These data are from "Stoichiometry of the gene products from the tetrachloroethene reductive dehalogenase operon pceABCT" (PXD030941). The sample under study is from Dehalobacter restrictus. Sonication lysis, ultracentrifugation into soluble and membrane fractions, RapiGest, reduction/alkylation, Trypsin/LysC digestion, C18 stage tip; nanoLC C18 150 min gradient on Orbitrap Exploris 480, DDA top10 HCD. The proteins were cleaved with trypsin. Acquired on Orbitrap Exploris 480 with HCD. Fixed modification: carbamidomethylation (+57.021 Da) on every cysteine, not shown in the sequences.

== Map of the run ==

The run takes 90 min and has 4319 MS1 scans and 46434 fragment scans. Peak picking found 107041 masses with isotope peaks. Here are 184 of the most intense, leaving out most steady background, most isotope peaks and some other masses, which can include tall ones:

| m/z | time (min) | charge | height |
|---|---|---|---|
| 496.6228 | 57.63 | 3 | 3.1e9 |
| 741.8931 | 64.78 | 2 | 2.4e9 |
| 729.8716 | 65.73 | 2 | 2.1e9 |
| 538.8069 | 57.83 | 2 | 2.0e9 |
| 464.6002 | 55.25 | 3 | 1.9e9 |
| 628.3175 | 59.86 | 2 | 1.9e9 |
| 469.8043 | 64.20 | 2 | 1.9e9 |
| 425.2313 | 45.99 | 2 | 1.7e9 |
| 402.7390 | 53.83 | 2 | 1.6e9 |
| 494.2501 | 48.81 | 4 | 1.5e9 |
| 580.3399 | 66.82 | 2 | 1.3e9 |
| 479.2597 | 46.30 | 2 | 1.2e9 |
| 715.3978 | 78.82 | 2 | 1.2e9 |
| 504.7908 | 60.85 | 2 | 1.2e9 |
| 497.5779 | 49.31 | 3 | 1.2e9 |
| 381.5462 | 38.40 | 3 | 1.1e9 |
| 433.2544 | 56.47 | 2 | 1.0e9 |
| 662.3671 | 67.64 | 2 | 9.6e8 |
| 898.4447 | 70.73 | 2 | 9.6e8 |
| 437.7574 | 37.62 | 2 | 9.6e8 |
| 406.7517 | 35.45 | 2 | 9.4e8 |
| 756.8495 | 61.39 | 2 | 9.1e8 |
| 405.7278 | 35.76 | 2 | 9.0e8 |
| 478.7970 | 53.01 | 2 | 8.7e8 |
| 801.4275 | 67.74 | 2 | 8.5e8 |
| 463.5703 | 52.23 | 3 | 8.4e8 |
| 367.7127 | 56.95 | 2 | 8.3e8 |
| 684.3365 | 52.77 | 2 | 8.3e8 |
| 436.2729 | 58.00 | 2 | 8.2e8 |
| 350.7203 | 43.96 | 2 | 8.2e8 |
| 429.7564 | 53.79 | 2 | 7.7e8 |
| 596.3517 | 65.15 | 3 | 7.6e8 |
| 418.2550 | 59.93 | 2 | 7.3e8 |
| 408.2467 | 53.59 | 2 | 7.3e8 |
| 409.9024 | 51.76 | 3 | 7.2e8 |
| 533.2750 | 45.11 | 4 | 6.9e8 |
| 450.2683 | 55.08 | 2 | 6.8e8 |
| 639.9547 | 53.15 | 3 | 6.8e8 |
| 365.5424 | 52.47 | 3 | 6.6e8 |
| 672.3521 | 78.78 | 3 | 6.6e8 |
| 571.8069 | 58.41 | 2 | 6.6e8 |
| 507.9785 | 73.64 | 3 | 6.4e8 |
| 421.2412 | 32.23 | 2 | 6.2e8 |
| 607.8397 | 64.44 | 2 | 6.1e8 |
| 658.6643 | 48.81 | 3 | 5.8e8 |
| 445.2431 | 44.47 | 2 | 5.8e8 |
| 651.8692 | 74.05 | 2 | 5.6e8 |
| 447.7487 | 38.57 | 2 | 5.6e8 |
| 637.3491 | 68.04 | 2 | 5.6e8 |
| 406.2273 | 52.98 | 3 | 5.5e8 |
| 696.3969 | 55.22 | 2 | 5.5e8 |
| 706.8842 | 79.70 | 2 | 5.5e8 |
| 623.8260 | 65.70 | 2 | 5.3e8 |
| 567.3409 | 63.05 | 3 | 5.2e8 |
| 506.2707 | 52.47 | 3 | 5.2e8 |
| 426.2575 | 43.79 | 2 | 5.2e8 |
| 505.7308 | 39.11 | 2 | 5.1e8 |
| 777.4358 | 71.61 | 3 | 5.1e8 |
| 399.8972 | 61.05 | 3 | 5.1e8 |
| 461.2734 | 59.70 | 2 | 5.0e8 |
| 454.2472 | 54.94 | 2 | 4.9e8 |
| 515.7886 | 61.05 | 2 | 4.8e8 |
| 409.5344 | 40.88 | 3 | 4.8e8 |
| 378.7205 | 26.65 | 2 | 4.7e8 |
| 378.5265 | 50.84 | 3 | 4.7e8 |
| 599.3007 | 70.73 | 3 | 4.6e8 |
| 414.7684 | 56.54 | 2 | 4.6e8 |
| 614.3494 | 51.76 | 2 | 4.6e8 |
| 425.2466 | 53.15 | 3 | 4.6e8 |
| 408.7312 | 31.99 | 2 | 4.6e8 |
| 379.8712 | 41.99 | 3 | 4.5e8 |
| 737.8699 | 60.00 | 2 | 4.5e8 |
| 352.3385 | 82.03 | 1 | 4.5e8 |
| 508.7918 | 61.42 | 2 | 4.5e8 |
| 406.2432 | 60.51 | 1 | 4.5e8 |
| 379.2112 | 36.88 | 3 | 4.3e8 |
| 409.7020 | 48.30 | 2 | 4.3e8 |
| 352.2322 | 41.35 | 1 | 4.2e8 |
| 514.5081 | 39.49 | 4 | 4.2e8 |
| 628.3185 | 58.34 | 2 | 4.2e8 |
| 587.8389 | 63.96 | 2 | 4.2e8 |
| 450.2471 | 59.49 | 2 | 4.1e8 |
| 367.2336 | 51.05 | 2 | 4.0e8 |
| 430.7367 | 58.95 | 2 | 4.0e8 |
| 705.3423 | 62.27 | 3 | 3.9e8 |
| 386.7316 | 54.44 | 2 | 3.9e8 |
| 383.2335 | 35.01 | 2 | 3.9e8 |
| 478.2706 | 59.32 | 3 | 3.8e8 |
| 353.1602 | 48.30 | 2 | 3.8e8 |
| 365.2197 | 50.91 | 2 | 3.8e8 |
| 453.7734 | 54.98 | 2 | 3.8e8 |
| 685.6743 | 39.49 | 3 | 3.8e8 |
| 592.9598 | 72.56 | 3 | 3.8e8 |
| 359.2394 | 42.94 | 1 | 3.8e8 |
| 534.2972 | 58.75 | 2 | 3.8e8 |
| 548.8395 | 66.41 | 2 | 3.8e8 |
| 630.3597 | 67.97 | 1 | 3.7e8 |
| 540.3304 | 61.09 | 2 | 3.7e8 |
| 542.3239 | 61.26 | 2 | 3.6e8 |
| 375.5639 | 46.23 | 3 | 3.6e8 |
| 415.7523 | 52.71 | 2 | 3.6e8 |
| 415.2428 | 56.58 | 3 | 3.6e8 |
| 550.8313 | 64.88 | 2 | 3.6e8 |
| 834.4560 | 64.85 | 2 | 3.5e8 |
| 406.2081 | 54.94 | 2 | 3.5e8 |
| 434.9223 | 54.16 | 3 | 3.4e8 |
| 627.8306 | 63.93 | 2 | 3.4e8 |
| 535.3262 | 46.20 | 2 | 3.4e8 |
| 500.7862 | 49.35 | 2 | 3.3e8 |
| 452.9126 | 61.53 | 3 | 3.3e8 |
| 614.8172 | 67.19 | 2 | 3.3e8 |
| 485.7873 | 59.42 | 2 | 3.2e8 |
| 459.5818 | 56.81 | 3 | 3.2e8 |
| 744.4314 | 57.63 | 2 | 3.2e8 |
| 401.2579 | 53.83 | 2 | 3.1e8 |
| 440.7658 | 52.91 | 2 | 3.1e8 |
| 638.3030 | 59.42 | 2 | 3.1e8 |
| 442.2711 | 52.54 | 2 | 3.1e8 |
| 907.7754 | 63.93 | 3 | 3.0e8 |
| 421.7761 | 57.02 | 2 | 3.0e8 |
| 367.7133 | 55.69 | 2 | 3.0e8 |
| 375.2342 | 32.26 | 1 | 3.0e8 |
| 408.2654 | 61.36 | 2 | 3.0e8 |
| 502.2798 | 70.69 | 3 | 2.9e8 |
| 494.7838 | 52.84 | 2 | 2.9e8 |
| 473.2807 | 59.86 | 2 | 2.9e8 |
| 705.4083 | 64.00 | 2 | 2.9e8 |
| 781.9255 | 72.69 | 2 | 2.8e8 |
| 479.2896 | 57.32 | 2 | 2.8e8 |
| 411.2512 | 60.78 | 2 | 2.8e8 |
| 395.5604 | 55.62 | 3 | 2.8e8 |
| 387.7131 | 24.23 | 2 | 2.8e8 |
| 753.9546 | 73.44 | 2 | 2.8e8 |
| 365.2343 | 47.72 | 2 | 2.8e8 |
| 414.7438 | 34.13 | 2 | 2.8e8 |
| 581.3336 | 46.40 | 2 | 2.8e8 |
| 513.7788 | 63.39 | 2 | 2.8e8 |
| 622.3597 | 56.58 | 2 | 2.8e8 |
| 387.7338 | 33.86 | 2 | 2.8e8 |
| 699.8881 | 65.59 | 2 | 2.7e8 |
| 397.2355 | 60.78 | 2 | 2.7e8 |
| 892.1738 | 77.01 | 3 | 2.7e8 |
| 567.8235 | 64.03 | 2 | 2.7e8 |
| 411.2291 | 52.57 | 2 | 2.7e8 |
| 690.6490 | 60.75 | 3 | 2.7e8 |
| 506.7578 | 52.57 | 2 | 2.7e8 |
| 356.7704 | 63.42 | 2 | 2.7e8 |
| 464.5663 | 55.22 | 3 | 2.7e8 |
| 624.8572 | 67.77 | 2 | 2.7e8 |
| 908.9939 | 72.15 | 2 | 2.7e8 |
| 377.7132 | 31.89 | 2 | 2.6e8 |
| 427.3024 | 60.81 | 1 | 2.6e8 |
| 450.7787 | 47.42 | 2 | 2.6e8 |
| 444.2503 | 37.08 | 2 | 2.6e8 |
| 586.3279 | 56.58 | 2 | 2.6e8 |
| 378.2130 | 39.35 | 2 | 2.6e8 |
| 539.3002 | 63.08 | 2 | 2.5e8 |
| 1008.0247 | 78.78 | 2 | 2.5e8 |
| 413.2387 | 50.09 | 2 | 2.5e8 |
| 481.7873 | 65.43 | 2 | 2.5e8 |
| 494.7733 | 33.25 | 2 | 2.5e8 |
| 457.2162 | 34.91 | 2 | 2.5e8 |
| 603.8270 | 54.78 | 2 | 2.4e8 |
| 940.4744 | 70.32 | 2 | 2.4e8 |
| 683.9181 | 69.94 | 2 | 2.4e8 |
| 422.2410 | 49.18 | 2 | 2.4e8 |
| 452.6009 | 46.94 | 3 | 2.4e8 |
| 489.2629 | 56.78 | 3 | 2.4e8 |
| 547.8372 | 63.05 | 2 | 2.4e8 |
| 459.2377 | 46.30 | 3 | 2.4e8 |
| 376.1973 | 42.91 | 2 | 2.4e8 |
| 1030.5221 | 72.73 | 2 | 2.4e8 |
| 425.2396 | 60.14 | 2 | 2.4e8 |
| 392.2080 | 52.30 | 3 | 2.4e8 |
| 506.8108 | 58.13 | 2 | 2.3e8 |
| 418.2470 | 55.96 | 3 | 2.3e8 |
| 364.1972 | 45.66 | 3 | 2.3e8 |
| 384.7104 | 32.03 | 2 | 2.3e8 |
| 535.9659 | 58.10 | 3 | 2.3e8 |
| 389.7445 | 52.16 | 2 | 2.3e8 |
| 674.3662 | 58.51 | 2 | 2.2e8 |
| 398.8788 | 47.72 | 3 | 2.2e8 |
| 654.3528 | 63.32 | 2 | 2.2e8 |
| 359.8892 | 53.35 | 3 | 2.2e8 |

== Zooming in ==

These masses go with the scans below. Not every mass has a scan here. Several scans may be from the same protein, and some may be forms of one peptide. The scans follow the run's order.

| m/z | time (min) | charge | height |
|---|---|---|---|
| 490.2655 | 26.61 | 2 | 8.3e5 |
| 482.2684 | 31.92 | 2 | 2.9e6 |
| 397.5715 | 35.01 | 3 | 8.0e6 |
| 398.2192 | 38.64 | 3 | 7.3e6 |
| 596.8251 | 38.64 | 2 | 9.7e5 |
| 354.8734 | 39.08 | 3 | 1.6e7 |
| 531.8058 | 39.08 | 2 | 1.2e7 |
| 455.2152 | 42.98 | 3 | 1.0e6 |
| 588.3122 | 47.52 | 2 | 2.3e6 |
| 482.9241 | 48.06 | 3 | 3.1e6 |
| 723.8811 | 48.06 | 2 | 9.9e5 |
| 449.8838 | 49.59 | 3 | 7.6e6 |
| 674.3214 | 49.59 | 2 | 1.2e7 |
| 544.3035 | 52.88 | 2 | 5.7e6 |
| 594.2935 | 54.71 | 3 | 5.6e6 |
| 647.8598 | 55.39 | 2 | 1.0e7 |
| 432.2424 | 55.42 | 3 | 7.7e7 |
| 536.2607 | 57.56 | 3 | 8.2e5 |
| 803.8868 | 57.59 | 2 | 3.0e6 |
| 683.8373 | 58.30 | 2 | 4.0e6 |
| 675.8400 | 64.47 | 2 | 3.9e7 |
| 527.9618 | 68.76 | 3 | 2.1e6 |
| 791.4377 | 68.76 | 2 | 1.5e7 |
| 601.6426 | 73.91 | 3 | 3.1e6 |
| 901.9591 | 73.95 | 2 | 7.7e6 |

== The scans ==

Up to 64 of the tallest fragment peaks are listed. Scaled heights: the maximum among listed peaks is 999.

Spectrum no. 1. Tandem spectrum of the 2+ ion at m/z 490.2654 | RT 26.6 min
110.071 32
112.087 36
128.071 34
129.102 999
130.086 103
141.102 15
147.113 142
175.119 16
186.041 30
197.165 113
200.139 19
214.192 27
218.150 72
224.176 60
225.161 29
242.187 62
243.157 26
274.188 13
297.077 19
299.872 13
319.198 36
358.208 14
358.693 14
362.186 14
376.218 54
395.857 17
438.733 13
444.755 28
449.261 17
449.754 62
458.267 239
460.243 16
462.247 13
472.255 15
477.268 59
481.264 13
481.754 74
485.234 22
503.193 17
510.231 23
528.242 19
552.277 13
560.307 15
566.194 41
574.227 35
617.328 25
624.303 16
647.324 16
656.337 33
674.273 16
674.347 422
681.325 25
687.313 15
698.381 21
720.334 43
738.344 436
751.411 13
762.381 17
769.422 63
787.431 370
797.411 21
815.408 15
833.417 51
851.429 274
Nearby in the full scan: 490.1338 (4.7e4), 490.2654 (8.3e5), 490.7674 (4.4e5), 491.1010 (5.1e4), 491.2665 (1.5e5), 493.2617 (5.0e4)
What each peak is:
  147.113 y1
  218.150 y2
  319.198 y3
  376.218 y4
  477.268 y5
  624.303 y6
  681.325 y7
  738.344 y8
  851.429 y9
  242.187 b2
  762.381 b8
  833.417 b9
  129.102 y1-H2O
  130.086 y1-NH3
  200.139 y2-H2O
  358.208 y4-H2O
  460.243 y5-NH3
  560.307 y6-CH4SO
  617.328 y7-CH4SO
  674.347 y8-CH4SO
  720.334 y8-H2O
  787.431 y9-CH4SO
  224.176 b2-H2O
  225.161 b2-NH3
  698.381 b8-CH4SO
  769.422 b9-CH4SO
  815.408 b9-H2O
  214.192 a2
  458.267 precursor-CH4SO++
  481.264 precursor-H2O++
  481.754 precursor-NH3++
Putative IDs:
1. KLGGM(+15.99)TGTAK [0.99]
Protein: Protein translocase subunit SecA (secA, A0A857DLM9)

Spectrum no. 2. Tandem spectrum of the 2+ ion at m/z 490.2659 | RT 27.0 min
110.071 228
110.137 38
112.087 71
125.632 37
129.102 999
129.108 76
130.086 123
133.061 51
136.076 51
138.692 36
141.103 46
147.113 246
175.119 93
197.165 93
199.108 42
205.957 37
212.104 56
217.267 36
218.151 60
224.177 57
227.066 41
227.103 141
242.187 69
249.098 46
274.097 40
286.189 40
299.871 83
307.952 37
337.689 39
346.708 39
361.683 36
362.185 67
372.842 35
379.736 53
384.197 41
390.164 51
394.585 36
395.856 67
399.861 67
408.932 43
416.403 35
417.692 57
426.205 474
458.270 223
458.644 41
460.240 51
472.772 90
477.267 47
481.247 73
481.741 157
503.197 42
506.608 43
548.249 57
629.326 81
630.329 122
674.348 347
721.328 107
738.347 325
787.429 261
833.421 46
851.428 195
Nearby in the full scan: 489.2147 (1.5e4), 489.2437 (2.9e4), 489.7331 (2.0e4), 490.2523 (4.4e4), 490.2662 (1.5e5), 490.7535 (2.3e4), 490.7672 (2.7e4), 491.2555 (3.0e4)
The same precursor as scan 1 and at about the same time. The peaks in common include scan 1's b2, b9, y1, y2, y5, y8 and y9.
What each peak is:
  147.113 y1
  218.151 y2
  477.267 y5
  738.347 y8
  851.428 y9
  242.187 b2
  833.421 b9
  129.102 y1-H2O
  130.086 y1-NH3
  460.240 y5-NH3
  674.348 y8-CH4SO
  721.328 y8-NH3
  787.429 y9-CH4SO
  224.177 b2-H2O
  458.270 precursor-CH4SO++
Putative IDs:
1. KLGGM(+15.99)TGTAK [0.99]
Protein: Protein translocase subunit SecA (secA, A0A857DLM9)

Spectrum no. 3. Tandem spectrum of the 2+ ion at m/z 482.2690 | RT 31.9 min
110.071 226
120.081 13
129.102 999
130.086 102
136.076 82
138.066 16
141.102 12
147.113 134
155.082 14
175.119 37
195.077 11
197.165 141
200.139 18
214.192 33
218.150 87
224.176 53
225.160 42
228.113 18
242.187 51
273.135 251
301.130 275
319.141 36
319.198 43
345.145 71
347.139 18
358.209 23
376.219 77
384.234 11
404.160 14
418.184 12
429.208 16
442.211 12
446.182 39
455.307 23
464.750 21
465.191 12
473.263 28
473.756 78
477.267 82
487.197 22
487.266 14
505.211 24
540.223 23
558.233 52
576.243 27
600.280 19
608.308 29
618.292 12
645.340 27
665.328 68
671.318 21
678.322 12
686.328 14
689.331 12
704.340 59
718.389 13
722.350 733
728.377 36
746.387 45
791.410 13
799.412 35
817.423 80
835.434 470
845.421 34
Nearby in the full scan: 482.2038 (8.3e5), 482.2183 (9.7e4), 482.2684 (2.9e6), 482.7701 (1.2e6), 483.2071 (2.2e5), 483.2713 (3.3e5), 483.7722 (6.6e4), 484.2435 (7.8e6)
Compared with scan 1, this peptide measures about 15.99 Da lighter. The peaks in common include that scan's b2, y1, y2, y3, y4 and y5. Shifted by that mass: scan 1's b8 to 746.387, b9 to 817.423, y6 to 608.308, y7 to 665.328, y8 to 722.350.
What each peak is:
  147.113 y1
  218.150 y2
  319.198 y3
  376.219 y4
  477.267 y5
  608.308 y6
  665.328 y7
  722.350 y8
  835.434 y9
  242.187 b2
  487.266 b5
  645.340 b7
  746.387 b8
  817.423 b9
  129.102 y1-H2O
  130.086 y1-NH3
  200.139 y2-H2O
  358.209 y4-H2O
  704.340 y8-H2O
  224.176 b2-H2O
  225.160 b2-NH3
  728.377 b8-H2O
  799.412 b9-H2O
  214.192 a2
  718.389 a8
  473.263 precursor-H2O++
  473.756 precursor-NH3++
  347.139 internal GGMT
Putative IDs:
1. KLGGMTGTAK [0.99]
Protein: Protein translocase subunit SecA (secA, A0A857DLM9)

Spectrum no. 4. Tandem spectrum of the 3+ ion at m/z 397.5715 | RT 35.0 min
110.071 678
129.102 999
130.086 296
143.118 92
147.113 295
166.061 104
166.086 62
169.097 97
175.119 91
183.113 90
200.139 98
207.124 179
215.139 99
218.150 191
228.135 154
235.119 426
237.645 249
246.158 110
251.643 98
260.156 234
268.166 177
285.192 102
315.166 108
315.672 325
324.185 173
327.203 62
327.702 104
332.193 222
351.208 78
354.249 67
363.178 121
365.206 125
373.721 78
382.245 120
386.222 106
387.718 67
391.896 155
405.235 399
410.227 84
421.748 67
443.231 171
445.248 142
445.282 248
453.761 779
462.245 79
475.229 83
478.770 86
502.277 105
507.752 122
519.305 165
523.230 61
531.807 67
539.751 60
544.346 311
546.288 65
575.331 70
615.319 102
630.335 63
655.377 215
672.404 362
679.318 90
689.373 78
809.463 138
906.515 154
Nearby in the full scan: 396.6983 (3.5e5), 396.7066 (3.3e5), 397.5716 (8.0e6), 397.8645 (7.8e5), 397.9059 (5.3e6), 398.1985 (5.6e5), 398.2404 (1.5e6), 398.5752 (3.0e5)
What each peak is:
  147.113 y1
  218.150 y2
  332.193 y3
  445.282 y4
  544.346 y5
  672.404 y6
  809.463 y7
  405.235 y7++
  906.515 y8
  453.761 y8++
  531.807 y10++
  285.192 b3
  382.245 b4
  519.305 b5
  260.156 b5++
  324.185 b6++
  373.721 b7++
  129.102 y1-H2O
  130.086 y1-NH3
  200.139 y2-H2O
  315.166 y3-NH3
  655.377 y6-NH3
  445.248 y8-NH3++
  169.097 b2-NH3
  268.166 b3-NH3
  183.113 b4-NH3++
  502.277 b5-NH3
  251.643 b5-NH3++
  630.335 b6-NH3
  315.672 b6-NH3++
  365.206 b7-NH3++
  421.748 b8-NH3++
  478.770 b9-NH3++
  354.249 a4
  391.896 precursor-NH3+++
  207.124 internal PH-CO
  228.135 internal QV
  235.119 internal PH
  327.203 internal VLN
  363.178 internal PHQ
  462.245 internal VPHQ
  575.331 internal PHQVL
  689.373 internal PHQVLN
  110.071 Imm-H
Putative IDs:
1. KGVPHQVLNAK [0.99]
Protein: Protein translocase subunit SecA (secA, A0A857DLM9)

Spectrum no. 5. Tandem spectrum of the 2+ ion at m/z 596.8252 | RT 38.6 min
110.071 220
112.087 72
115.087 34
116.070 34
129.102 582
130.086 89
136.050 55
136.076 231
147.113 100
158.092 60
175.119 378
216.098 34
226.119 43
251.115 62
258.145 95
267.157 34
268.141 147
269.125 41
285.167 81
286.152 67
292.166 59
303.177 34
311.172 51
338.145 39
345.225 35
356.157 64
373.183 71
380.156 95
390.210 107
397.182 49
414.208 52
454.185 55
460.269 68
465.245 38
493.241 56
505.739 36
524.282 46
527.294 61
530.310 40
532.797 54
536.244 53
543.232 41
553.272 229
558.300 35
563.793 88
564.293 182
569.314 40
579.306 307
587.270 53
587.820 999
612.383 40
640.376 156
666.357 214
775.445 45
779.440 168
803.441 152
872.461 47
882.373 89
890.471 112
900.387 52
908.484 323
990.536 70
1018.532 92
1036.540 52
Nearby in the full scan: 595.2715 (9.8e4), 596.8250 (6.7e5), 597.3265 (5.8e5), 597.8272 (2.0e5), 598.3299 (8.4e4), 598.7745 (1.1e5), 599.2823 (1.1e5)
What each peak is:
  175.119 y1
  303.177 y2
  390.210 y3
  553.272 y4
  666.357 y5
  779.440 y6
  908.484 y7
  532.797 y8++
  285.167 b2
  414.208 b3
  527.294 b4
  640.376 b5
  803.441 b6
  890.471 b7
  1018.532 b8
  158.092 y1-NH3
  286.152 y2-NH3
  373.183 y3-NH3
  536.244 y4-NH3
  524.282 y8-NH3++
  267.157 b2-H2O
  268.141 b2-NH3
  397.182 b3-NH3
  872.461 b7-H2O
  612.383 a5
  775.445 a6
  990.536 a8
  587.820 precursor-H2O++
  216.098 internal SQ
  112.087 Imm-R-NH3
  136.076 Imm-Y
Putative IDs:
1. QREIIYSQR [0.99]
Protein: Protein translocase subunit SecA (secA, A0A857DLM9)

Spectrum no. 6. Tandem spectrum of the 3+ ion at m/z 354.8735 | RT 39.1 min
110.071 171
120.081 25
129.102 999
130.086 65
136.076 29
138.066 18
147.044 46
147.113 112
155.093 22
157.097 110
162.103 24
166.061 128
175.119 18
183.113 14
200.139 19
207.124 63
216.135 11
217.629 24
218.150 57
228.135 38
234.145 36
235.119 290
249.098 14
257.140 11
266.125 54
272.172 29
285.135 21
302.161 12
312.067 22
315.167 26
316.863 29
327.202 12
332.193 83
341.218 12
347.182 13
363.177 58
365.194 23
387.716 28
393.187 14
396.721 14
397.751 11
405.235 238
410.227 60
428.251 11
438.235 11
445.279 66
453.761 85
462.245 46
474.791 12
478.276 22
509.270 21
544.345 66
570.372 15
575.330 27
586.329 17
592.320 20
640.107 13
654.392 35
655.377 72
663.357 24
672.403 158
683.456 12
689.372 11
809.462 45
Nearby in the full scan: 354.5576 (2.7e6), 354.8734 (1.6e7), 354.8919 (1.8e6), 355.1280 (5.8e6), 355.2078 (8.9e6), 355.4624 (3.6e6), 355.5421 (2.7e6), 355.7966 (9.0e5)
Relative to scan 4, this peptide measures about 128.09 Da lighter. Shared peaks include that scan's y2, y3, y4, y5, y6, y7, y7++ and y8++. Moved by the same mass: scan 4's b3 to 157.097 (b2 here).
What each peak is:
  147.113 y1
  218.150 y2
  332.193 y3
  445.279 y4
  544.345 y5
  672.403 y6
  809.462 y7
  405.235 y7++
  453.761 y8++
  157.097 b2
  130.086 y1-NH3
  200.139 y2-H2O
  315.167 y3-NH3
  428.251 y4-NH3
  655.377 y6-NH3
  396.721 y7-NH3++
  129.102 a2
  207.124 internal PH-CO
  228.135 internal QV
  235.119 internal PH
  266.125 internal HQ
  327.202 internal VLN
  341.218 internal QVL
  363.177 internal PHQ
  365.194 internal HQV
  462.245 internal VPHQ
  478.276 internal HQVL
  575.330 internal PHQVL
  689.372 internal PHQVLN
  110.071 Imm-H
Putative IDs:
1. GVPHQVLNAK [0.99]
Protein: Protein translocase subunit SecA (secA, A0A857DLM9)

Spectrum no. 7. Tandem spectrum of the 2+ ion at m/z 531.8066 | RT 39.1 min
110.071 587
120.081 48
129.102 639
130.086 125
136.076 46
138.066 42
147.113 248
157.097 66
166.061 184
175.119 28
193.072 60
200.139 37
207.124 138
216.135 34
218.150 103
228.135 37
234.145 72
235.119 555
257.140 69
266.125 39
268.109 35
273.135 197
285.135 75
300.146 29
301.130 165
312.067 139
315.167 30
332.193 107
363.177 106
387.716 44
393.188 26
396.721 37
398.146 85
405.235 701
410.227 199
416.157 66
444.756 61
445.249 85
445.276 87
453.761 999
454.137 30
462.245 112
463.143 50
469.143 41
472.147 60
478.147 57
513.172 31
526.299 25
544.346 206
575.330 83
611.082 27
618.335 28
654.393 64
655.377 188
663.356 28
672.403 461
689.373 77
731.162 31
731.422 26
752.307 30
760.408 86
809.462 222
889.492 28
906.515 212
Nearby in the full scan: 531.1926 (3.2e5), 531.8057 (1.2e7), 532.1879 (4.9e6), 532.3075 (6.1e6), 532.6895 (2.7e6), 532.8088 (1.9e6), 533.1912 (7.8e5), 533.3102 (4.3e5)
Same neutral mass as scan 6, at another charge and at about the same time. The peaks in common include that scan's y2, y3, y4, y5, y6, y7, y7++ and y8++.
What each peak is:
  147.113 y1
  218.150 y2
  332.193 y3
  445.276 y4
  544.346 y5
  672.403 y6
  809.462 y7
  405.235 y7++
  906.515 y8
  453.761 y8++
  157.097 b2
  618.335 b6
  731.422 b7
  130.086 y1-NH3
  200.139 y2-H2O
  315.167 y3-NH3
  655.377 y6-NH3
  396.721 y7-NH3++
  889.492 y8-NH3
  445.249 y8-NH3++
  129.102 a2
  207.124 internal PH-CO
  228.135 internal QV
  235.119 internal PH
  266.125 internal HQ
  363.177 internal PHQ
  462.245 internal VPHQ
  575.330 internal PHQVL
  689.373 internal PHQVLN
  110.071 Imm-H
Putative IDs:
1. GVPHQVLNAK [0.99]
Protein: Protein translocase subunit SecA (secA, A0A857DLM9)

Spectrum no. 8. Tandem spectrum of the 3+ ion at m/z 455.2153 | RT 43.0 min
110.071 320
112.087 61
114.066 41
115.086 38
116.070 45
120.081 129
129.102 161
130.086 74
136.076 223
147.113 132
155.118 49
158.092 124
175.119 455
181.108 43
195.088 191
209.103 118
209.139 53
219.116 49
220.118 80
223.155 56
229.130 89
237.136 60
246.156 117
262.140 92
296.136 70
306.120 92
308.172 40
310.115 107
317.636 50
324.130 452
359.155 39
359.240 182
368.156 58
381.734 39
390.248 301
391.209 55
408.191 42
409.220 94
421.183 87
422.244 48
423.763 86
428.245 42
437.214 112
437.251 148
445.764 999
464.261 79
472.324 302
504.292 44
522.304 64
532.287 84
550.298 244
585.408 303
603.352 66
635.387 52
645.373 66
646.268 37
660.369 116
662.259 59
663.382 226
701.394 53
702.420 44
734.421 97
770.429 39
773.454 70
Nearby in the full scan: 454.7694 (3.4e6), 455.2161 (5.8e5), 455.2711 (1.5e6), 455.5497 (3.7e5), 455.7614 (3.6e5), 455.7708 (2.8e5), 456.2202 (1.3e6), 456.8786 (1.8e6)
What each peak is:
  147.113 y1
  408.191 y3
  237.136 b2
  464.261 b4
  129.102 y1-H2O
  130.086 y1-NH3
  209.139 a2
  110.071 Imm-H
  136.076 Imm-Y
Putative IDs:
1. HVLNYDDVM(+15.99)NK [0.90]
Protein: Protein translocase subunit SecA (secA, A0A857DLM9)
Probably co-isolated: HAVPIM(+15.99)VK, 2+, precursor 455.76. Ions: b2 209.103, b3 308.172, y5 603.352, y6 702.420, y7 773.454

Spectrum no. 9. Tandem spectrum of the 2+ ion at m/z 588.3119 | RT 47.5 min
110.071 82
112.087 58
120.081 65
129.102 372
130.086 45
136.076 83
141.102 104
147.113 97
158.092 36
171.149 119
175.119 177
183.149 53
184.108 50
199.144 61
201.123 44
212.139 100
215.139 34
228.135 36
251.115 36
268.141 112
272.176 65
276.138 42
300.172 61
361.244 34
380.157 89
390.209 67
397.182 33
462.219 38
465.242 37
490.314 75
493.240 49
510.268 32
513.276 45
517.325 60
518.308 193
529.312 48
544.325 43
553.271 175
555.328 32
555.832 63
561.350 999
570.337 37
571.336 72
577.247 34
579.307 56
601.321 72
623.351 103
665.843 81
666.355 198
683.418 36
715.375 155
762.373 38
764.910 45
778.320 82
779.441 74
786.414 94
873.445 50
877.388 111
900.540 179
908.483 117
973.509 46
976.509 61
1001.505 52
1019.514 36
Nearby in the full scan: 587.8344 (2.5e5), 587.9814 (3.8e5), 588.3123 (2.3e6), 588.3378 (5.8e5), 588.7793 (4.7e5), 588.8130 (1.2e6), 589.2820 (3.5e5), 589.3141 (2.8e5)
Against scan 5, this peptide measures about 17.03 Da lighter. Shared peaks include scan 5's y1, y3, y4, y5, y6 and y7. Moved by the same mass: scan 5's b2 to 268.141, b3 to 397.182, b4 to 510.268, b5 to 623.351, b6 to 786.414.
What each peak is:
  175.119 y1
  390.209 y3
  553.271 y4
  666.355 y5
  779.441 y6
  908.483 y7
  268.141 b2
  397.182 b3
  510.268 b4
  623.351 b5
  786.414 b6
  873.445 b7
  1001.505 b8
  158.092 y1-NH3
  251.115 b2-NH3
  380.157 b3-NH3
  493.240 b4-NH3
  973.509 a8
  579.307 precursor-H2O++
  112.087 Imm-R-NH3
  136.076 Imm-Y
Putative IDs:
1. (-17.03)-QREIIYSQR [0.99]
Protein: Protein translocase subunit SecA (secA, A0A857DLM9)

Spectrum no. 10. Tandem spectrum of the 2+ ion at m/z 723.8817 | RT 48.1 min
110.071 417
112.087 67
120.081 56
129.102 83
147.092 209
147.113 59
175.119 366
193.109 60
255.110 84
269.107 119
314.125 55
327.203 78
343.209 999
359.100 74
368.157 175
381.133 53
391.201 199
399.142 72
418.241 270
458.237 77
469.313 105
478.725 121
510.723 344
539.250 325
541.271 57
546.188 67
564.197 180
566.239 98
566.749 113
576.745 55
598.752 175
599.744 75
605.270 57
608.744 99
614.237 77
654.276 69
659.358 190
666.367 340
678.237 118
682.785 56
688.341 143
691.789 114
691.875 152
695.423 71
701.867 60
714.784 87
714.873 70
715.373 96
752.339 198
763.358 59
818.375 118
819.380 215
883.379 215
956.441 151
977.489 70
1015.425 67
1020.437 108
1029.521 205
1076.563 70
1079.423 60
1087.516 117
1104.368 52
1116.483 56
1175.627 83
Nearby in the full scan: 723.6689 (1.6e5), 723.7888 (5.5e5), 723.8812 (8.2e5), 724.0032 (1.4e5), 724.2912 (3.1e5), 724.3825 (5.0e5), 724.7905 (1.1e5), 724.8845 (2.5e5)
What each peak is:
  175.119 y1
  418.241 y4
  763.358 y7
  977.489 y9
  1076.563 y10
  1175.627 y11
  666.367 y12++
  1029.521 b9
  255.110 b2-NH3
  343.209 a3
  714.873 precursor-H2O++
  715.373 precursor-NH3++
  112.087 Imm-R-NH3
Putative IDs:
1. DRVVTLTEN(+0.98)GVSR [0.98]
Protein: Protein translocase subunit SecA (secA, A0A857DLM9)

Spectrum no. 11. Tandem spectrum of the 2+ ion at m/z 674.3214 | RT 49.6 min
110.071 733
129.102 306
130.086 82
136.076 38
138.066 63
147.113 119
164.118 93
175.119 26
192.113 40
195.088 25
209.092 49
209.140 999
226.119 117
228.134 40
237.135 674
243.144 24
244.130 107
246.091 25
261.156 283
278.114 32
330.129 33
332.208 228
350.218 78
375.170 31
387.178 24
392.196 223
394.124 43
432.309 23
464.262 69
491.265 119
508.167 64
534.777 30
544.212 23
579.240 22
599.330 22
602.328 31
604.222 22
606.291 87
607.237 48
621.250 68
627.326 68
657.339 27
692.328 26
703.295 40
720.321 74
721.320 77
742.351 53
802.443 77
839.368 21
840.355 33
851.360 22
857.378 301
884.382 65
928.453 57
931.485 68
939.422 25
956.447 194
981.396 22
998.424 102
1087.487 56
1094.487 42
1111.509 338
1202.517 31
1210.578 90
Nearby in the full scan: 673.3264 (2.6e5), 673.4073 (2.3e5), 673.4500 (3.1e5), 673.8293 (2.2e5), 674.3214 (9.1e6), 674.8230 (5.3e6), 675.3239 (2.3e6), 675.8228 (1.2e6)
Relative to scan 8, this peptide measures about 16.00 Da lighter. The peaks in common include scan 8's b2, b4 and y1. Shifted by that mass: scan 8's y3 to 392.196.
What each peak is:
  147.113 y1
  261.156 y2
  392.196 y3
  491.265 y4
  606.291 y5
  721.320 y6
  884.382 y7
  998.424 y8
  1111.509 y9
  1210.578 y10
  237.135 b2
  350.218 b3
  464.262 b4
  627.326 b5
  742.351 b6
  857.378 b7
  956.447 b8
  1087.487 b9
  129.102 y1-H2O
  130.086 y1-NH3
  243.144 y2-H2O
  244.130 y2-NH3
  375.170 y3-NH3
  981.396 y8-NH3
  1094.487 y9-NH3
  332.208 b3-H2O
  839.368 b7-H2O
  840.355 b7-NH3
  939.422 b8-NH3
  209.140 a2
  599.330 a5
  928.453 a8
  228.134 internal LN
  246.091 internal MN
  278.114 internal NY
  330.129 internal DDV
  394.124 internal YDD
  508.167 internal NYDD
  110.071 Imm-H
  136.076 Imm-Y
Putative IDs:
1. HVLNYDDVMNK [0.99]
Protein: Protein translocase subunit SecA (secA, A0A857DLM9)

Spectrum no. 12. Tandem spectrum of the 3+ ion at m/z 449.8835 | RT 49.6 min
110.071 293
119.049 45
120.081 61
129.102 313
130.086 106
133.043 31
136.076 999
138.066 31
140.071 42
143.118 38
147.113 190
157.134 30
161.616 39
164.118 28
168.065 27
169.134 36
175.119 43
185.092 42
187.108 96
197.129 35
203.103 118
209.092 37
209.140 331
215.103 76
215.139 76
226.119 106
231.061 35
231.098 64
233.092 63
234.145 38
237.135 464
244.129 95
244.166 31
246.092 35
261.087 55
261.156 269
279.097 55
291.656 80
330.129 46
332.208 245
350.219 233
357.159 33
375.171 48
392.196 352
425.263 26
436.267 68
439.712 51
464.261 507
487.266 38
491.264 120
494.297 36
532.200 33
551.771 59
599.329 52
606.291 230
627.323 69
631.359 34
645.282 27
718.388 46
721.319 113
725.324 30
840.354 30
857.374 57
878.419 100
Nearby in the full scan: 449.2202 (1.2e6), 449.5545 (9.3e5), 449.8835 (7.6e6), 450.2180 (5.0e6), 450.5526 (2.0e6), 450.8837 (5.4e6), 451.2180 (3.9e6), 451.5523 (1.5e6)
Same neutral mass as scan 11, at another charge and at about the same time. Shared peaks include scan 11's b5, b7, y1, y2, y3, y4, y5 and y6.
What each peak is:
  147.113 y1
  261.156 y2
  392.196 y3
  491.264 y4
  606.291 y5
  721.319 y6
  237.135 b2
  350.219 b3
  464.261 b4
  627.323 b5
  857.374 b7
  129.102 y1-H2O
  130.086 y1-NH3
  244.129 y2-NH3
  375.171 y3-NH3
  332.208 b3-H2O
  725.324 b6-NH3
  840.354 b7-NH3
  209.140 a2
  436.267 a4
  599.329 a5
  187.108 internal DV-CO
  215.103 internal DV
  231.061 internal DD
  246.092 internal MN
  279.097 internal YD
  330.129 internal DDV
  110.071 Imm-H
  136.076 Imm-Y
Putative IDs:
1. HVLNYDDVMNK [0.99]
Protein: Protein translocase subunit SecA (secA, A0A857DLM9)

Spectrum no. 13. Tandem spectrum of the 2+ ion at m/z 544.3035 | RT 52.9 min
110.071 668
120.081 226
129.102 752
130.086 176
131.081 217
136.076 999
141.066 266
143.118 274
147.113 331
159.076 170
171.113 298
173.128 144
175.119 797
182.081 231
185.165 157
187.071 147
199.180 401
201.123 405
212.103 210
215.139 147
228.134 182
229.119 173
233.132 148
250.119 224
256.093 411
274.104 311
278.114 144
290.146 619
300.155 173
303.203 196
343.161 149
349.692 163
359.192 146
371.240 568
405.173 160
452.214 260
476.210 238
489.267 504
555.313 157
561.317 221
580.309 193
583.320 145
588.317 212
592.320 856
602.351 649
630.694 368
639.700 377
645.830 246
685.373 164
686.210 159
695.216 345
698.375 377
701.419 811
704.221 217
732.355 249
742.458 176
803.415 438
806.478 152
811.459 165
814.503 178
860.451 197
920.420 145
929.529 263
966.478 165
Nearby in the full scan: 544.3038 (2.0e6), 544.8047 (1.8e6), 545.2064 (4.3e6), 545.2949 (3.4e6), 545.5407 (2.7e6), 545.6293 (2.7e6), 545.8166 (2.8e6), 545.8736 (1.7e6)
What each peak is:
  147.113 y1
  303.203 y3
  489.267 y5
  602.351 y6
  701.419 y7
  814.503 y8
  929.529 y9
  159.076 b2
  274.104 b3
  129.102 y1-H2O
  130.086 y1-NH3
  141.066 b2-H2O
  256.093 b3-H2O
  131.081 a2
  343.161 internal GEGV
Putative IDs:
1. GTDIVLGEGVK [0.99]
Protein: Protein translocase subunit SecA (secA, A0A857DLM9)
Probably co-isolated: LGEVGVIYPNPPHNK, 3+, precursor 545.29. Ions: b2 171.113, b3 300.155, b6 555.313, y5 592.320, y7 803.415, y8 966.478

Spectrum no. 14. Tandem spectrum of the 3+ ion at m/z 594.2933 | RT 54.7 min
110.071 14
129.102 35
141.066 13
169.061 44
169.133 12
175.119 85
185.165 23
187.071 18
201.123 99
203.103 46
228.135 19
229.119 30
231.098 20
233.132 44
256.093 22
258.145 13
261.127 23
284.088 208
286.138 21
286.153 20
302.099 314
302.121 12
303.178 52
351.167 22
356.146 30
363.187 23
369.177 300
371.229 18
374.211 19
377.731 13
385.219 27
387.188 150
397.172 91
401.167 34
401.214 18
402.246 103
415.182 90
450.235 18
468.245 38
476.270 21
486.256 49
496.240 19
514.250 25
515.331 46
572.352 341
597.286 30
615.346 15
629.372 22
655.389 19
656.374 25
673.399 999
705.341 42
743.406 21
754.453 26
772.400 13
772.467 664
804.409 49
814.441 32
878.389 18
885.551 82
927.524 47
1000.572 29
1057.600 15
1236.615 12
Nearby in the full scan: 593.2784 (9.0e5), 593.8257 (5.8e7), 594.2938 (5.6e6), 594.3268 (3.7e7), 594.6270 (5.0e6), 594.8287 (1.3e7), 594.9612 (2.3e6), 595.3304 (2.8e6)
What each peak is:
  363.187 y3
  476.270 y4
  705.341 y6
  804.409 y7
  1236.615 y11
  231.098 b2
  878.389 b8
  129.102 y1-H2O
  258.145 y2-H2O
  203.103 a2
Putative IDs:
1. TEEGKFN(+0.98)AVVNDISEK [0.70]
2. other [0.30]
Protein: Protein translocase subunit SecA (secA, A0A857DLM9), if the peptide is right

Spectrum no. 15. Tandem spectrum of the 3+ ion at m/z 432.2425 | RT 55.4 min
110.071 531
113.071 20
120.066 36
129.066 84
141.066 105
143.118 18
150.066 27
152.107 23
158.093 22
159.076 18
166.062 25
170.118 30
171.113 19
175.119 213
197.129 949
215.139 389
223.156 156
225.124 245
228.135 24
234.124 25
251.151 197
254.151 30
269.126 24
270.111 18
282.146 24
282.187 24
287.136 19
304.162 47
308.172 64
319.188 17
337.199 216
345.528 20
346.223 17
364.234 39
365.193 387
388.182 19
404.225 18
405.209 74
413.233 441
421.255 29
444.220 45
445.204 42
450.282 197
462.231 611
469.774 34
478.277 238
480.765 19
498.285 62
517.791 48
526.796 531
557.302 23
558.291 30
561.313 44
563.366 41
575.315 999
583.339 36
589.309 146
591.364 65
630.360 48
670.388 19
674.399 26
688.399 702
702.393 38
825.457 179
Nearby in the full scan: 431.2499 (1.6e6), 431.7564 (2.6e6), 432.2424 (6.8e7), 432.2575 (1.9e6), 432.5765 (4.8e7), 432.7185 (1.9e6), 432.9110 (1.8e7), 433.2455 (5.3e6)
What each peak is:
  175.119 y1
  304.162 y2
  405.209 y3
  462.231 y4
  575.315 y5
  688.399 y6
  825.457 y7
  413.233 y7++
  469.774 y8++
  498.285 y9++
  526.796 y10++
  583.339 y11++
  158.093 y1-NH3
  287.136 y2-NH3
  388.182 y3-NH3
  444.220 y4-H2O
  445.204 y4-NH3
  557.302 y5-H2O
  558.291 y5-NH3
  670.388 y6-H2O
  404.225 y7-H2O++
  517.791 y10-H2O++
  225.124 b2-H2O
  282.146 b3-H2O
  589.309 b6-H2O
  702.393 b7-H2O
  215.139 a2
  141.066 internal GT-H2O
  143.118 internal LG-CO
  159.076 internal GT
  171.113 internal LG
  223.156 internal LH-CO
  228.135 internal LGG
  251.151 internal LH
  308.172 internal GLH
  364.234 internal LHI
  365.193 internal GGLH
  421.255 internal GLHI
  110.071 Imm-H
Putative IDs:
1. ELGGLHIIGTER [0.99]
Protein: Protein translocase subunit SecA (secA, A0A857DLM9)

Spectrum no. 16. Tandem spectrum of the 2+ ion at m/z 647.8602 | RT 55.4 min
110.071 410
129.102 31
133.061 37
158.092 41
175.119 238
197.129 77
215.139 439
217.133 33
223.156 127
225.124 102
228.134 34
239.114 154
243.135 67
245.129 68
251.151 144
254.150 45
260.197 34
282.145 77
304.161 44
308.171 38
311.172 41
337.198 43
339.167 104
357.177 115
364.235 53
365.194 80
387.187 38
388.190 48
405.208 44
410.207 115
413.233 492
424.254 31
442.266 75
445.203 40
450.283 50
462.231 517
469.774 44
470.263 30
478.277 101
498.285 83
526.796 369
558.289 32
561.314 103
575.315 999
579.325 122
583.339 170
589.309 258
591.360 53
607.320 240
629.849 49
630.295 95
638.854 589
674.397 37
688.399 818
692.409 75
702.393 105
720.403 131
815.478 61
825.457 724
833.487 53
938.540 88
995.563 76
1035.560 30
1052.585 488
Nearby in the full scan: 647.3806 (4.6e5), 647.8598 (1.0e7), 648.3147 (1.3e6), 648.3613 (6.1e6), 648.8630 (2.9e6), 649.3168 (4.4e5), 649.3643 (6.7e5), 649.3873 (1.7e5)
The same neutral mass as scan 15, in a different charge state and at about the same time. The peaks in common include that scan's y5, y6, y7, y7++, y8++, y9++, y10++ and y11++.
What each peak is:
  175.119 y1
  304.161 y2
  405.208 y3
  462.231 y4
  575.315 y5
  688.399 y6
  825.457 y7
  413.233 y7++
  938.540 y8
  469.774 y8++
  995.563 y9
  498.285 y9++
  1052.585 y10
  526.796 y10++
  583.339 y11++
  243.135 b2
  357.177 b4
  470.263 b5
  607.320 b6
  720.403 b7
  833.487 b8
  158.092 y1-NH3
  445.203 y4-NH3
  558.289 y5-NH3
  1035.560 y10-NH3
  225.124 b2-H2O
  282.145 b3-H2O
  339.167 b4-H2O
  589.309 b6-H2O
  702.393 b7-H2O
  815.478 b8-H2O
  215.139 a2
  442.266 a5
  579.325 a6
  692.409 a7
  638.854 precursor-H2O++
  223.156 internal LH-CO
  228.134 internal LGG
  251.151 internal LH
  308.171 internal GLH
  364.235 internal LHI
  365.194 internal GGLH
  110.071 Imm-H
Putative IDs:
1. ELGGLHIIGTER [0.99]
Protein: Protein translocase subunit SecA (secA, A0A857DLM9)

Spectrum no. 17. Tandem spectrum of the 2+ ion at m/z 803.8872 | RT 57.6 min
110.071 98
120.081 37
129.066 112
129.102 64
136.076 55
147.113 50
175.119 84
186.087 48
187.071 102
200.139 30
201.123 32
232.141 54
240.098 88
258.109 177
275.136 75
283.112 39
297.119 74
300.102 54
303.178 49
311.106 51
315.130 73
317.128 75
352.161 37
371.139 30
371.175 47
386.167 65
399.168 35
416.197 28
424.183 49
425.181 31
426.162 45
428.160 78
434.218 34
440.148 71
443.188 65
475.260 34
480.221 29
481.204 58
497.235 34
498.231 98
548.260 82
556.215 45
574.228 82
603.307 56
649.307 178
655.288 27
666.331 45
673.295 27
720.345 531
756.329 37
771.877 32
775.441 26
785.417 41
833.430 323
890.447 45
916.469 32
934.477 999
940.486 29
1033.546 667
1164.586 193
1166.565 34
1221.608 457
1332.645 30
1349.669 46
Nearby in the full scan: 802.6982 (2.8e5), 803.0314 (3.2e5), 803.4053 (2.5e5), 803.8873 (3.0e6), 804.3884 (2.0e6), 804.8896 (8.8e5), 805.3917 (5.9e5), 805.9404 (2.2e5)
What each peak is:
  175.119 y1
  232.141 y2
  303.178 y3
  434.218 y4
  548.260 y5
  649.307 y6
  720.345 y7
  833.430 y8
  934.477 y9
  1033.546 y10
  1164.586 y11
  1221.608 y12
  1349.669 y13
  129.066 b2
  258.109 b3
  386.167 b4
  443.188 b5
  574.228 b6
  673.295 b7
  916.469 y9-H2O
  1332.645 y13-NH3
  666.331 y13-H2O++
  240.098 b3-H2O
  425.181 b5-H2O
  426.162 b5-NH3
  556.215 b6-H2O
  655.288 b7-H2O
  756.329 b8-H2O
  186.087 internal QG
  187.071 internal GE
  201.123 internal VT
  297.119 internal GEQ-H2O
  315.130 internal GEQ
  317.128 internal QGM
  416.197 internal QGMV
Putative IDs:
1. AGEQGMVTIATNMAGR [0.99]
Protein: Protein translocase subunit SecA (secA, A0A857DLM9)

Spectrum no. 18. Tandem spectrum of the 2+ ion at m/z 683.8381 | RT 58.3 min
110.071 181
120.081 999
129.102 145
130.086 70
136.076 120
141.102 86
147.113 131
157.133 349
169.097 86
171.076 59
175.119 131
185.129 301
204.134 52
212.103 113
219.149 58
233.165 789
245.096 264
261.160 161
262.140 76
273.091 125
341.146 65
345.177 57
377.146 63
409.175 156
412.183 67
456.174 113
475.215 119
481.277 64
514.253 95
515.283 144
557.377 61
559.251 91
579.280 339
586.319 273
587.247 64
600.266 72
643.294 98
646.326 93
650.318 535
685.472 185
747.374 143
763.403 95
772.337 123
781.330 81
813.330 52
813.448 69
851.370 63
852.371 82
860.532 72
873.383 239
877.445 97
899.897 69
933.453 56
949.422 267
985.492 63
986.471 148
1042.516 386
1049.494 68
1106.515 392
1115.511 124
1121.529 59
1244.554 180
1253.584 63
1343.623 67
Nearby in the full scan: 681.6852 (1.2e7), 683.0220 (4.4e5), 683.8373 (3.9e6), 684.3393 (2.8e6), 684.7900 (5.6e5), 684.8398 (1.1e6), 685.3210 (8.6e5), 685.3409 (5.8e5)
What each peak is:
  147.113 y1
  262.140 y2
  409.175 y3
  579.280 y5
  650.318 y6
  763.403 y7
  877.445 y8
  1049.494 y10
  1106.515 y11
  1253.584 y12
  261.160 b2
  129.102 y1-H2O
  130.086 y1-NH3
  345.177 y3-CH4SO
  515.283 y5-CH4SO
  586.319 y6-CH4SO
  813.448 y8-CH4SO
  985.492 y10-CH4SO
  1042.516 y11-CH4SO
  587.247 b6-NH3
  233.165 a2
  377.146 internal FGGD
  120.081 Imm-F
Putative IDs:
1. LFGGDNIAGLM(+15.99)DK [0.99]
Protein: Protein translocase subunit SecA (secA, A0A857DLM9)

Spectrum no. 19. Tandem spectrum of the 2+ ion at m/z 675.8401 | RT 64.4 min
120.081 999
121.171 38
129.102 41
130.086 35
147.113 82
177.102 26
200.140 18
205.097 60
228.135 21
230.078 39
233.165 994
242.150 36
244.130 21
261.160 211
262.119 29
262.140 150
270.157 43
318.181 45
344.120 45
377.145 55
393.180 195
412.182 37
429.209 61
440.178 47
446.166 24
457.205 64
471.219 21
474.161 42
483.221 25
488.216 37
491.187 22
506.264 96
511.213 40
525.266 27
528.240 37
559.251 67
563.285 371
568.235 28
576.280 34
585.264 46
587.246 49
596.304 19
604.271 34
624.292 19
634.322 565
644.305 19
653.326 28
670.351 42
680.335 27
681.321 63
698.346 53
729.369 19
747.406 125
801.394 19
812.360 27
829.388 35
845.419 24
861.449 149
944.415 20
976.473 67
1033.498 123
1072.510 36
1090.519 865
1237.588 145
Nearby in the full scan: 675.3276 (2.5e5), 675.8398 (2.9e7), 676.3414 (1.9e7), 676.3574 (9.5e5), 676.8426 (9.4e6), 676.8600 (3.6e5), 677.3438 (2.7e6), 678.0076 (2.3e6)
Relative to scan 18, the neutral mass is about 16.00 Da lighter. The peaks in common include that scan's b2, y1 and y2. Shifted by that mass: scan 18's y3 to 393.180, y5 to 563.285, y6 to 634.322, y7 to 747.406, y8 to 861.449.
What each peak is:
  147.113 y1
  262.140 y2
  393.180 y3
  506.264 y4
  563.285 y5
  634.322 y6
  747.406 y7
  861.449 y8
  976.473 y9
  1033.498 y10
  1090.519 y11
  1237.588 y12
  261.160 b2
  318.181 b3
  604.271 b6
  845.419 b9
  129.102 y1-H2O
  130.086 y1-NH3
  244.130 y2-H2O
  587.246 b6-NH3
  1072.510 b11-NH3
  233.165 a2
  576.280 a6
  177.102 internal FG-CO
  200.140 internal NI-CO
  205.097 internal FG
  228.135 internal NI
  230.078 internal DN
  242.150 internal IAG
  262.119 internal FGG
  344.120 internal GGDN
  377.145 internal FGGD
  120.081 Imm-F
Putative IDs:
1. LFGGDNIAGLMDK [0.99]
Protein: Protein translocase subunit SecA (secA, A0A857DLM9)

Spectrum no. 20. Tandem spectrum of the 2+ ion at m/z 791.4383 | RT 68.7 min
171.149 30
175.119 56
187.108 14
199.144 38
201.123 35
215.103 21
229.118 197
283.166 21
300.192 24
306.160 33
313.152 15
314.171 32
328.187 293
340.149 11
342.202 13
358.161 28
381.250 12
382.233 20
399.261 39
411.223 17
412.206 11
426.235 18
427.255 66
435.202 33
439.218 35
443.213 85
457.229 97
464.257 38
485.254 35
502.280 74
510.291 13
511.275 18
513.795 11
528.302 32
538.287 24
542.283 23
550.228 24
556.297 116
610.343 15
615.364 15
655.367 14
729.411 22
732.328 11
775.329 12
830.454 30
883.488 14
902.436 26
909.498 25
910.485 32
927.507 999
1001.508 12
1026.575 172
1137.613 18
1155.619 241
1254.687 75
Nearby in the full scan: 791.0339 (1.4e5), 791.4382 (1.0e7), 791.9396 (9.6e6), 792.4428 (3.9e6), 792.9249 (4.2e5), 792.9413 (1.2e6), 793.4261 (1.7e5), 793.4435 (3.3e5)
What each peak is:
  175.119 y1
  502.280 y4
  615.364 y5
  729.411 y6
  830.454 y7
  927.507 y8
  464.257 y8++
  1026.575 y9
  513.795 y9++
  1155.619 y10
  1254.687 y11
  229.118 b2
  328.187 b3
  427.255 b4
  556.297 b5
  655.367 b6
  485.254 y4-NH3
  909.498 y8-H2O
  910.485 y8-NH3
  1137.613 y10-H2O
  538.287 b5-H2O
  201.123 a2
  300.192 a3
  399.261 a4
  528.302 a5
  171.149 internal VV-CO
  187.108 internal DV-CO
  199.144 internal VV
  215.103 internal DV
  313.152 internal PTN
  314.171 internal DVV
  426.235 internal PTNL
  443.213 internal DVVE
Putative IDs:
1. LDVVEVPTNLPMVR [0.99]
Protein: Protein translocase subunit SecA (secA, A0A857DLM9)

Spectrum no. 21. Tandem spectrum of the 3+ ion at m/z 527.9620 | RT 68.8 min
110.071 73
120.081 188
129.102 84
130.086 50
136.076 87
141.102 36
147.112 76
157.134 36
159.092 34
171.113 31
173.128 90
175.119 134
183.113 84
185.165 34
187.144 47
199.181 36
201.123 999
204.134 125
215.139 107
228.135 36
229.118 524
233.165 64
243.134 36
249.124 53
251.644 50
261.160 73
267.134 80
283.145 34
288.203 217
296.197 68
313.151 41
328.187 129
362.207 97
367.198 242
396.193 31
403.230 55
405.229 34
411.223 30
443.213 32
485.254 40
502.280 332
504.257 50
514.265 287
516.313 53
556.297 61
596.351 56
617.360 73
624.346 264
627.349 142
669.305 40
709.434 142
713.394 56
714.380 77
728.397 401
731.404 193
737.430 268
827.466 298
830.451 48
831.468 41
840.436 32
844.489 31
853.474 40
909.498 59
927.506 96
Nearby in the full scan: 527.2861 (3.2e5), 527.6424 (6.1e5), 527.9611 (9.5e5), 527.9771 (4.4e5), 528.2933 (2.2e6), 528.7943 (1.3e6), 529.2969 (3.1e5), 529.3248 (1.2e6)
The same neutral mass as scan 20, at another charge and at about the same time. The peaks in common include that scan's b2, b3, b5, y1, y4, y7 and y8.
What each peak is:
  175.119 y1
  405.229 y3
  502.280 y4
  251.644 y4++
  830.451 y7
  927.506 y8
  229.118 b2
  328.187 b3
  556.297 b5
  853.474 b8
  485.254 y4-NH3
  909.498 y8-H2O
  201.123 a2
  313.151 internal PTN
  443.213 internal DVVE
Putative IDs:
1. LDVVEVPTNLPMVR [0.99]
Protein: Protein translocase subunit SecA (secA, A0A857DLM9)
Probably co-isolated: DLVTIFYGK, 2+, precursor 528.29. Ions: y1 147.112, y2 204.134, y3 367.198, y4 514.265, y5 627.349, y6 728.397, y7 827.466

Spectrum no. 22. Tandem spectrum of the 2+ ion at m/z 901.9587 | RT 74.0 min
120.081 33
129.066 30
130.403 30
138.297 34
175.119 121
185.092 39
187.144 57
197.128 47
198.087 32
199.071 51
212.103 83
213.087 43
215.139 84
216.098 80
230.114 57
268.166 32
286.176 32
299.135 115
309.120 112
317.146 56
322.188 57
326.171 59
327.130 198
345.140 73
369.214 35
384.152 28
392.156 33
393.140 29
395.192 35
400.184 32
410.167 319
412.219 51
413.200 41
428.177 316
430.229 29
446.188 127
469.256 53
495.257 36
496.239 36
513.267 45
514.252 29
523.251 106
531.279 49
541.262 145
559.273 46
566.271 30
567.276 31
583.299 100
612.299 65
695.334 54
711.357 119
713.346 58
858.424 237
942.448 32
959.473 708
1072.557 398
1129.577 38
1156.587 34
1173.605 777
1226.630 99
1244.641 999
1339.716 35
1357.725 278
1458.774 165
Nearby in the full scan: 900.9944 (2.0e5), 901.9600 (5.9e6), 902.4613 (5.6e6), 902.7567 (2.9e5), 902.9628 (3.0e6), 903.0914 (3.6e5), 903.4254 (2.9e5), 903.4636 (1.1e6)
What each peak is:
  175.119 y1
  322.188 y2
  469.256 y3
  583.299 y4
  711.357 y5
  858.424 y6
  959.473 y7
  1072.557 y8
  1173.605 y9
  1244.641 y10
  1357.725 y11
  1458.774 y12
  345.140 b3
  446.188 b4
  559.273 b5
  566.271 y4-NH3
  942.448 y7-NH3
  1156.587 y9-NH3
  1226.630 y10-H2O
  1339.716 y11-H2O
  199.071 b2-H2O
  327.130 b3-H2O
  428.177 b4-H2O
  541.262 b5-H2O
  612.299 b6-H2O
  713.346 b7-H2O
  317.146 a3
  531.279 a5
  187.144 internal TL-CO
  197.128 internal TL-H2O
  198.087 internal SQ-H2O
  212.103 internal QT-H2O
  215.139 internal TL
  216.098 internal SQ
  230.114 internal QT
  268.166 internal TLA-H2O
  286.176 internal TLA
  430.229 internal SQTL
  120.081 Imm-F
Putative IDs:
1. ESQTLATITFQNFFR [0.99]
Protein: Protein translocase subunit SecA (secA, A0A857DLM9)

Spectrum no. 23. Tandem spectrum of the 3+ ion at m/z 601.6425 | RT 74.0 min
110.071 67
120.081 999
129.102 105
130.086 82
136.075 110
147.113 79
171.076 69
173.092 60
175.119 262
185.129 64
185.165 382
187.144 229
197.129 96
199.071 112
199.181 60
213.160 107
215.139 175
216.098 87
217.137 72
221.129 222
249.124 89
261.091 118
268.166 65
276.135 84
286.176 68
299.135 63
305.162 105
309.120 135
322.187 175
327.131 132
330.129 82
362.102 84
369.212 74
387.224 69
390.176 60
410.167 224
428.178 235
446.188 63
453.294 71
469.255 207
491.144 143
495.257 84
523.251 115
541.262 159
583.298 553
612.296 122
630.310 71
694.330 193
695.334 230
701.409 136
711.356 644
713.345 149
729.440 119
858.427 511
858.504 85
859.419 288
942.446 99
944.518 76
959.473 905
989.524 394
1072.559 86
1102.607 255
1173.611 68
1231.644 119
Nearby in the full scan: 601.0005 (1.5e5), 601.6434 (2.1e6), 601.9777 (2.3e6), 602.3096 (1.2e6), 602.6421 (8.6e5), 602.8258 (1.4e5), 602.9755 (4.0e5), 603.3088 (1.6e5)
Same neutral mass as scan 22, in a different charge state and at about the same time. The peaks in common include scan 22's y2, y3, y4, y5, y6, y7, y8 and y9.
What each peak is:
  175.119 y1
  322.187 y2
  469.255 y3
  583.298 y4
  711.356 y5
  858.427 y6
  959.473 y7
  1072.559 y8
  1173.611 y9
  446.188 b4
  630.310 b6
  305.162 y2-NH3
  694.330 y5-NH3
  942.446 y7-NH3
  199.071 b2-H2O
  327.131 b3-H2O
  428.178 b4-H2O
  541.262 b5-H2O
  612.296 b6-H2O
  713.345 b7-H2O
  173.092 internal AT
  185.129 internal LA
  187.144 internal TL-CO
  197.129 internal TL-H2O
  215.139 internal TL
  216.098 internal SQ
  221.129 internal TF-CO
  249.124 internal TF
  268.166 internal TLA-H2O
  276.135 internal FQ
  286.176 internal TLA
  387.224 internal TLAT
  390.176 internal FQN
  120.081 Imm-F
Putative IDs:
1. ESQTLATITFQNFFR [0.99]
Protein: Protein translocase subunit SecA (secA, A0A857DLM9)

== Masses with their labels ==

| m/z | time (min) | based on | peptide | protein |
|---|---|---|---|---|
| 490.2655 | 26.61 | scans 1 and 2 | KLGGM(+15.99)TGTAK | secA |
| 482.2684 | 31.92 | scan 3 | KLGGMTGTAK | secA |
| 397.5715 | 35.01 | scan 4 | KGVPHQVLNAK | secA |
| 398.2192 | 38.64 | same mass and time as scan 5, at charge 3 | QREIIYSQR | secA |
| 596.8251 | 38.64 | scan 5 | QREIIYSQR | secA |
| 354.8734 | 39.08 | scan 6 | GVPHQVLNAK | secA |
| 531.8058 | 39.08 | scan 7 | GVPHQVLNAK | secA |
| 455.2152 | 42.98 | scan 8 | HVLNYDDVM(+15.99)NK | secA |
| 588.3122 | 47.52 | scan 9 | (-17.03)-QREIIYSQR | secA |
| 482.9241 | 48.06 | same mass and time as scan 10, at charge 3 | DRVVTLTEN(+0.98)GVSR | secA |
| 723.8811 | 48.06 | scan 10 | DRVVTLTEN(+0.98)GVSR | secA |
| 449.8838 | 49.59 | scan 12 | HVLNYDDVMNK | secA |
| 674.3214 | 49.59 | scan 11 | HVLNYDDVMNK | secA |
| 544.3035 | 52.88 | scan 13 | GTDIVLGEGVK | secA |
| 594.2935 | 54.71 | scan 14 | TEEGKFN(+0.98)AVVNDISEK (uncertain) | secA, if the peptide is right |
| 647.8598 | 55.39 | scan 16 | ELGGLHIIGTER | secA |
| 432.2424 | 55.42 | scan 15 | ELGGLHIIGTER | secA |
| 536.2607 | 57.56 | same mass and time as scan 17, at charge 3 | AGEQGMVTIATNMAGR | secA |
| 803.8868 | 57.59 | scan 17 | AGEQGMVTIATNMAGR | secA |
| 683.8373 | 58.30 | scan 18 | LFGGDNIAGLM(+15.99)DK | secA |
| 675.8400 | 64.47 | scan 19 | LFGGDNIAGLMDK | secA |
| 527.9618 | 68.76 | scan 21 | LDVVEVPTNLPMVR | secA |
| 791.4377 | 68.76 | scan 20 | LDVVEVPTNLPMVR | secA |
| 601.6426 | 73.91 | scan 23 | ESQTLATITFQNFFR | secA |
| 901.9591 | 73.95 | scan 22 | ESQTLATITFQNFFR | secA |

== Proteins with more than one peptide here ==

- Scans 1, 2, 3, 4, 5, 6, 7, 8, 9, 10, 11, 12, 13, 15, 16, 17, 18, 19, 20, 21, 22 and 23: 12 peptides of Protein translocase subunit SecA (secA, A0A857DLM9). These scans cover residues 255-267, 347-361, 365-374, 386-399, 451-461, 473-511, 547-559 and 594-613 of its 836 residues. Scan 14 may belong here too.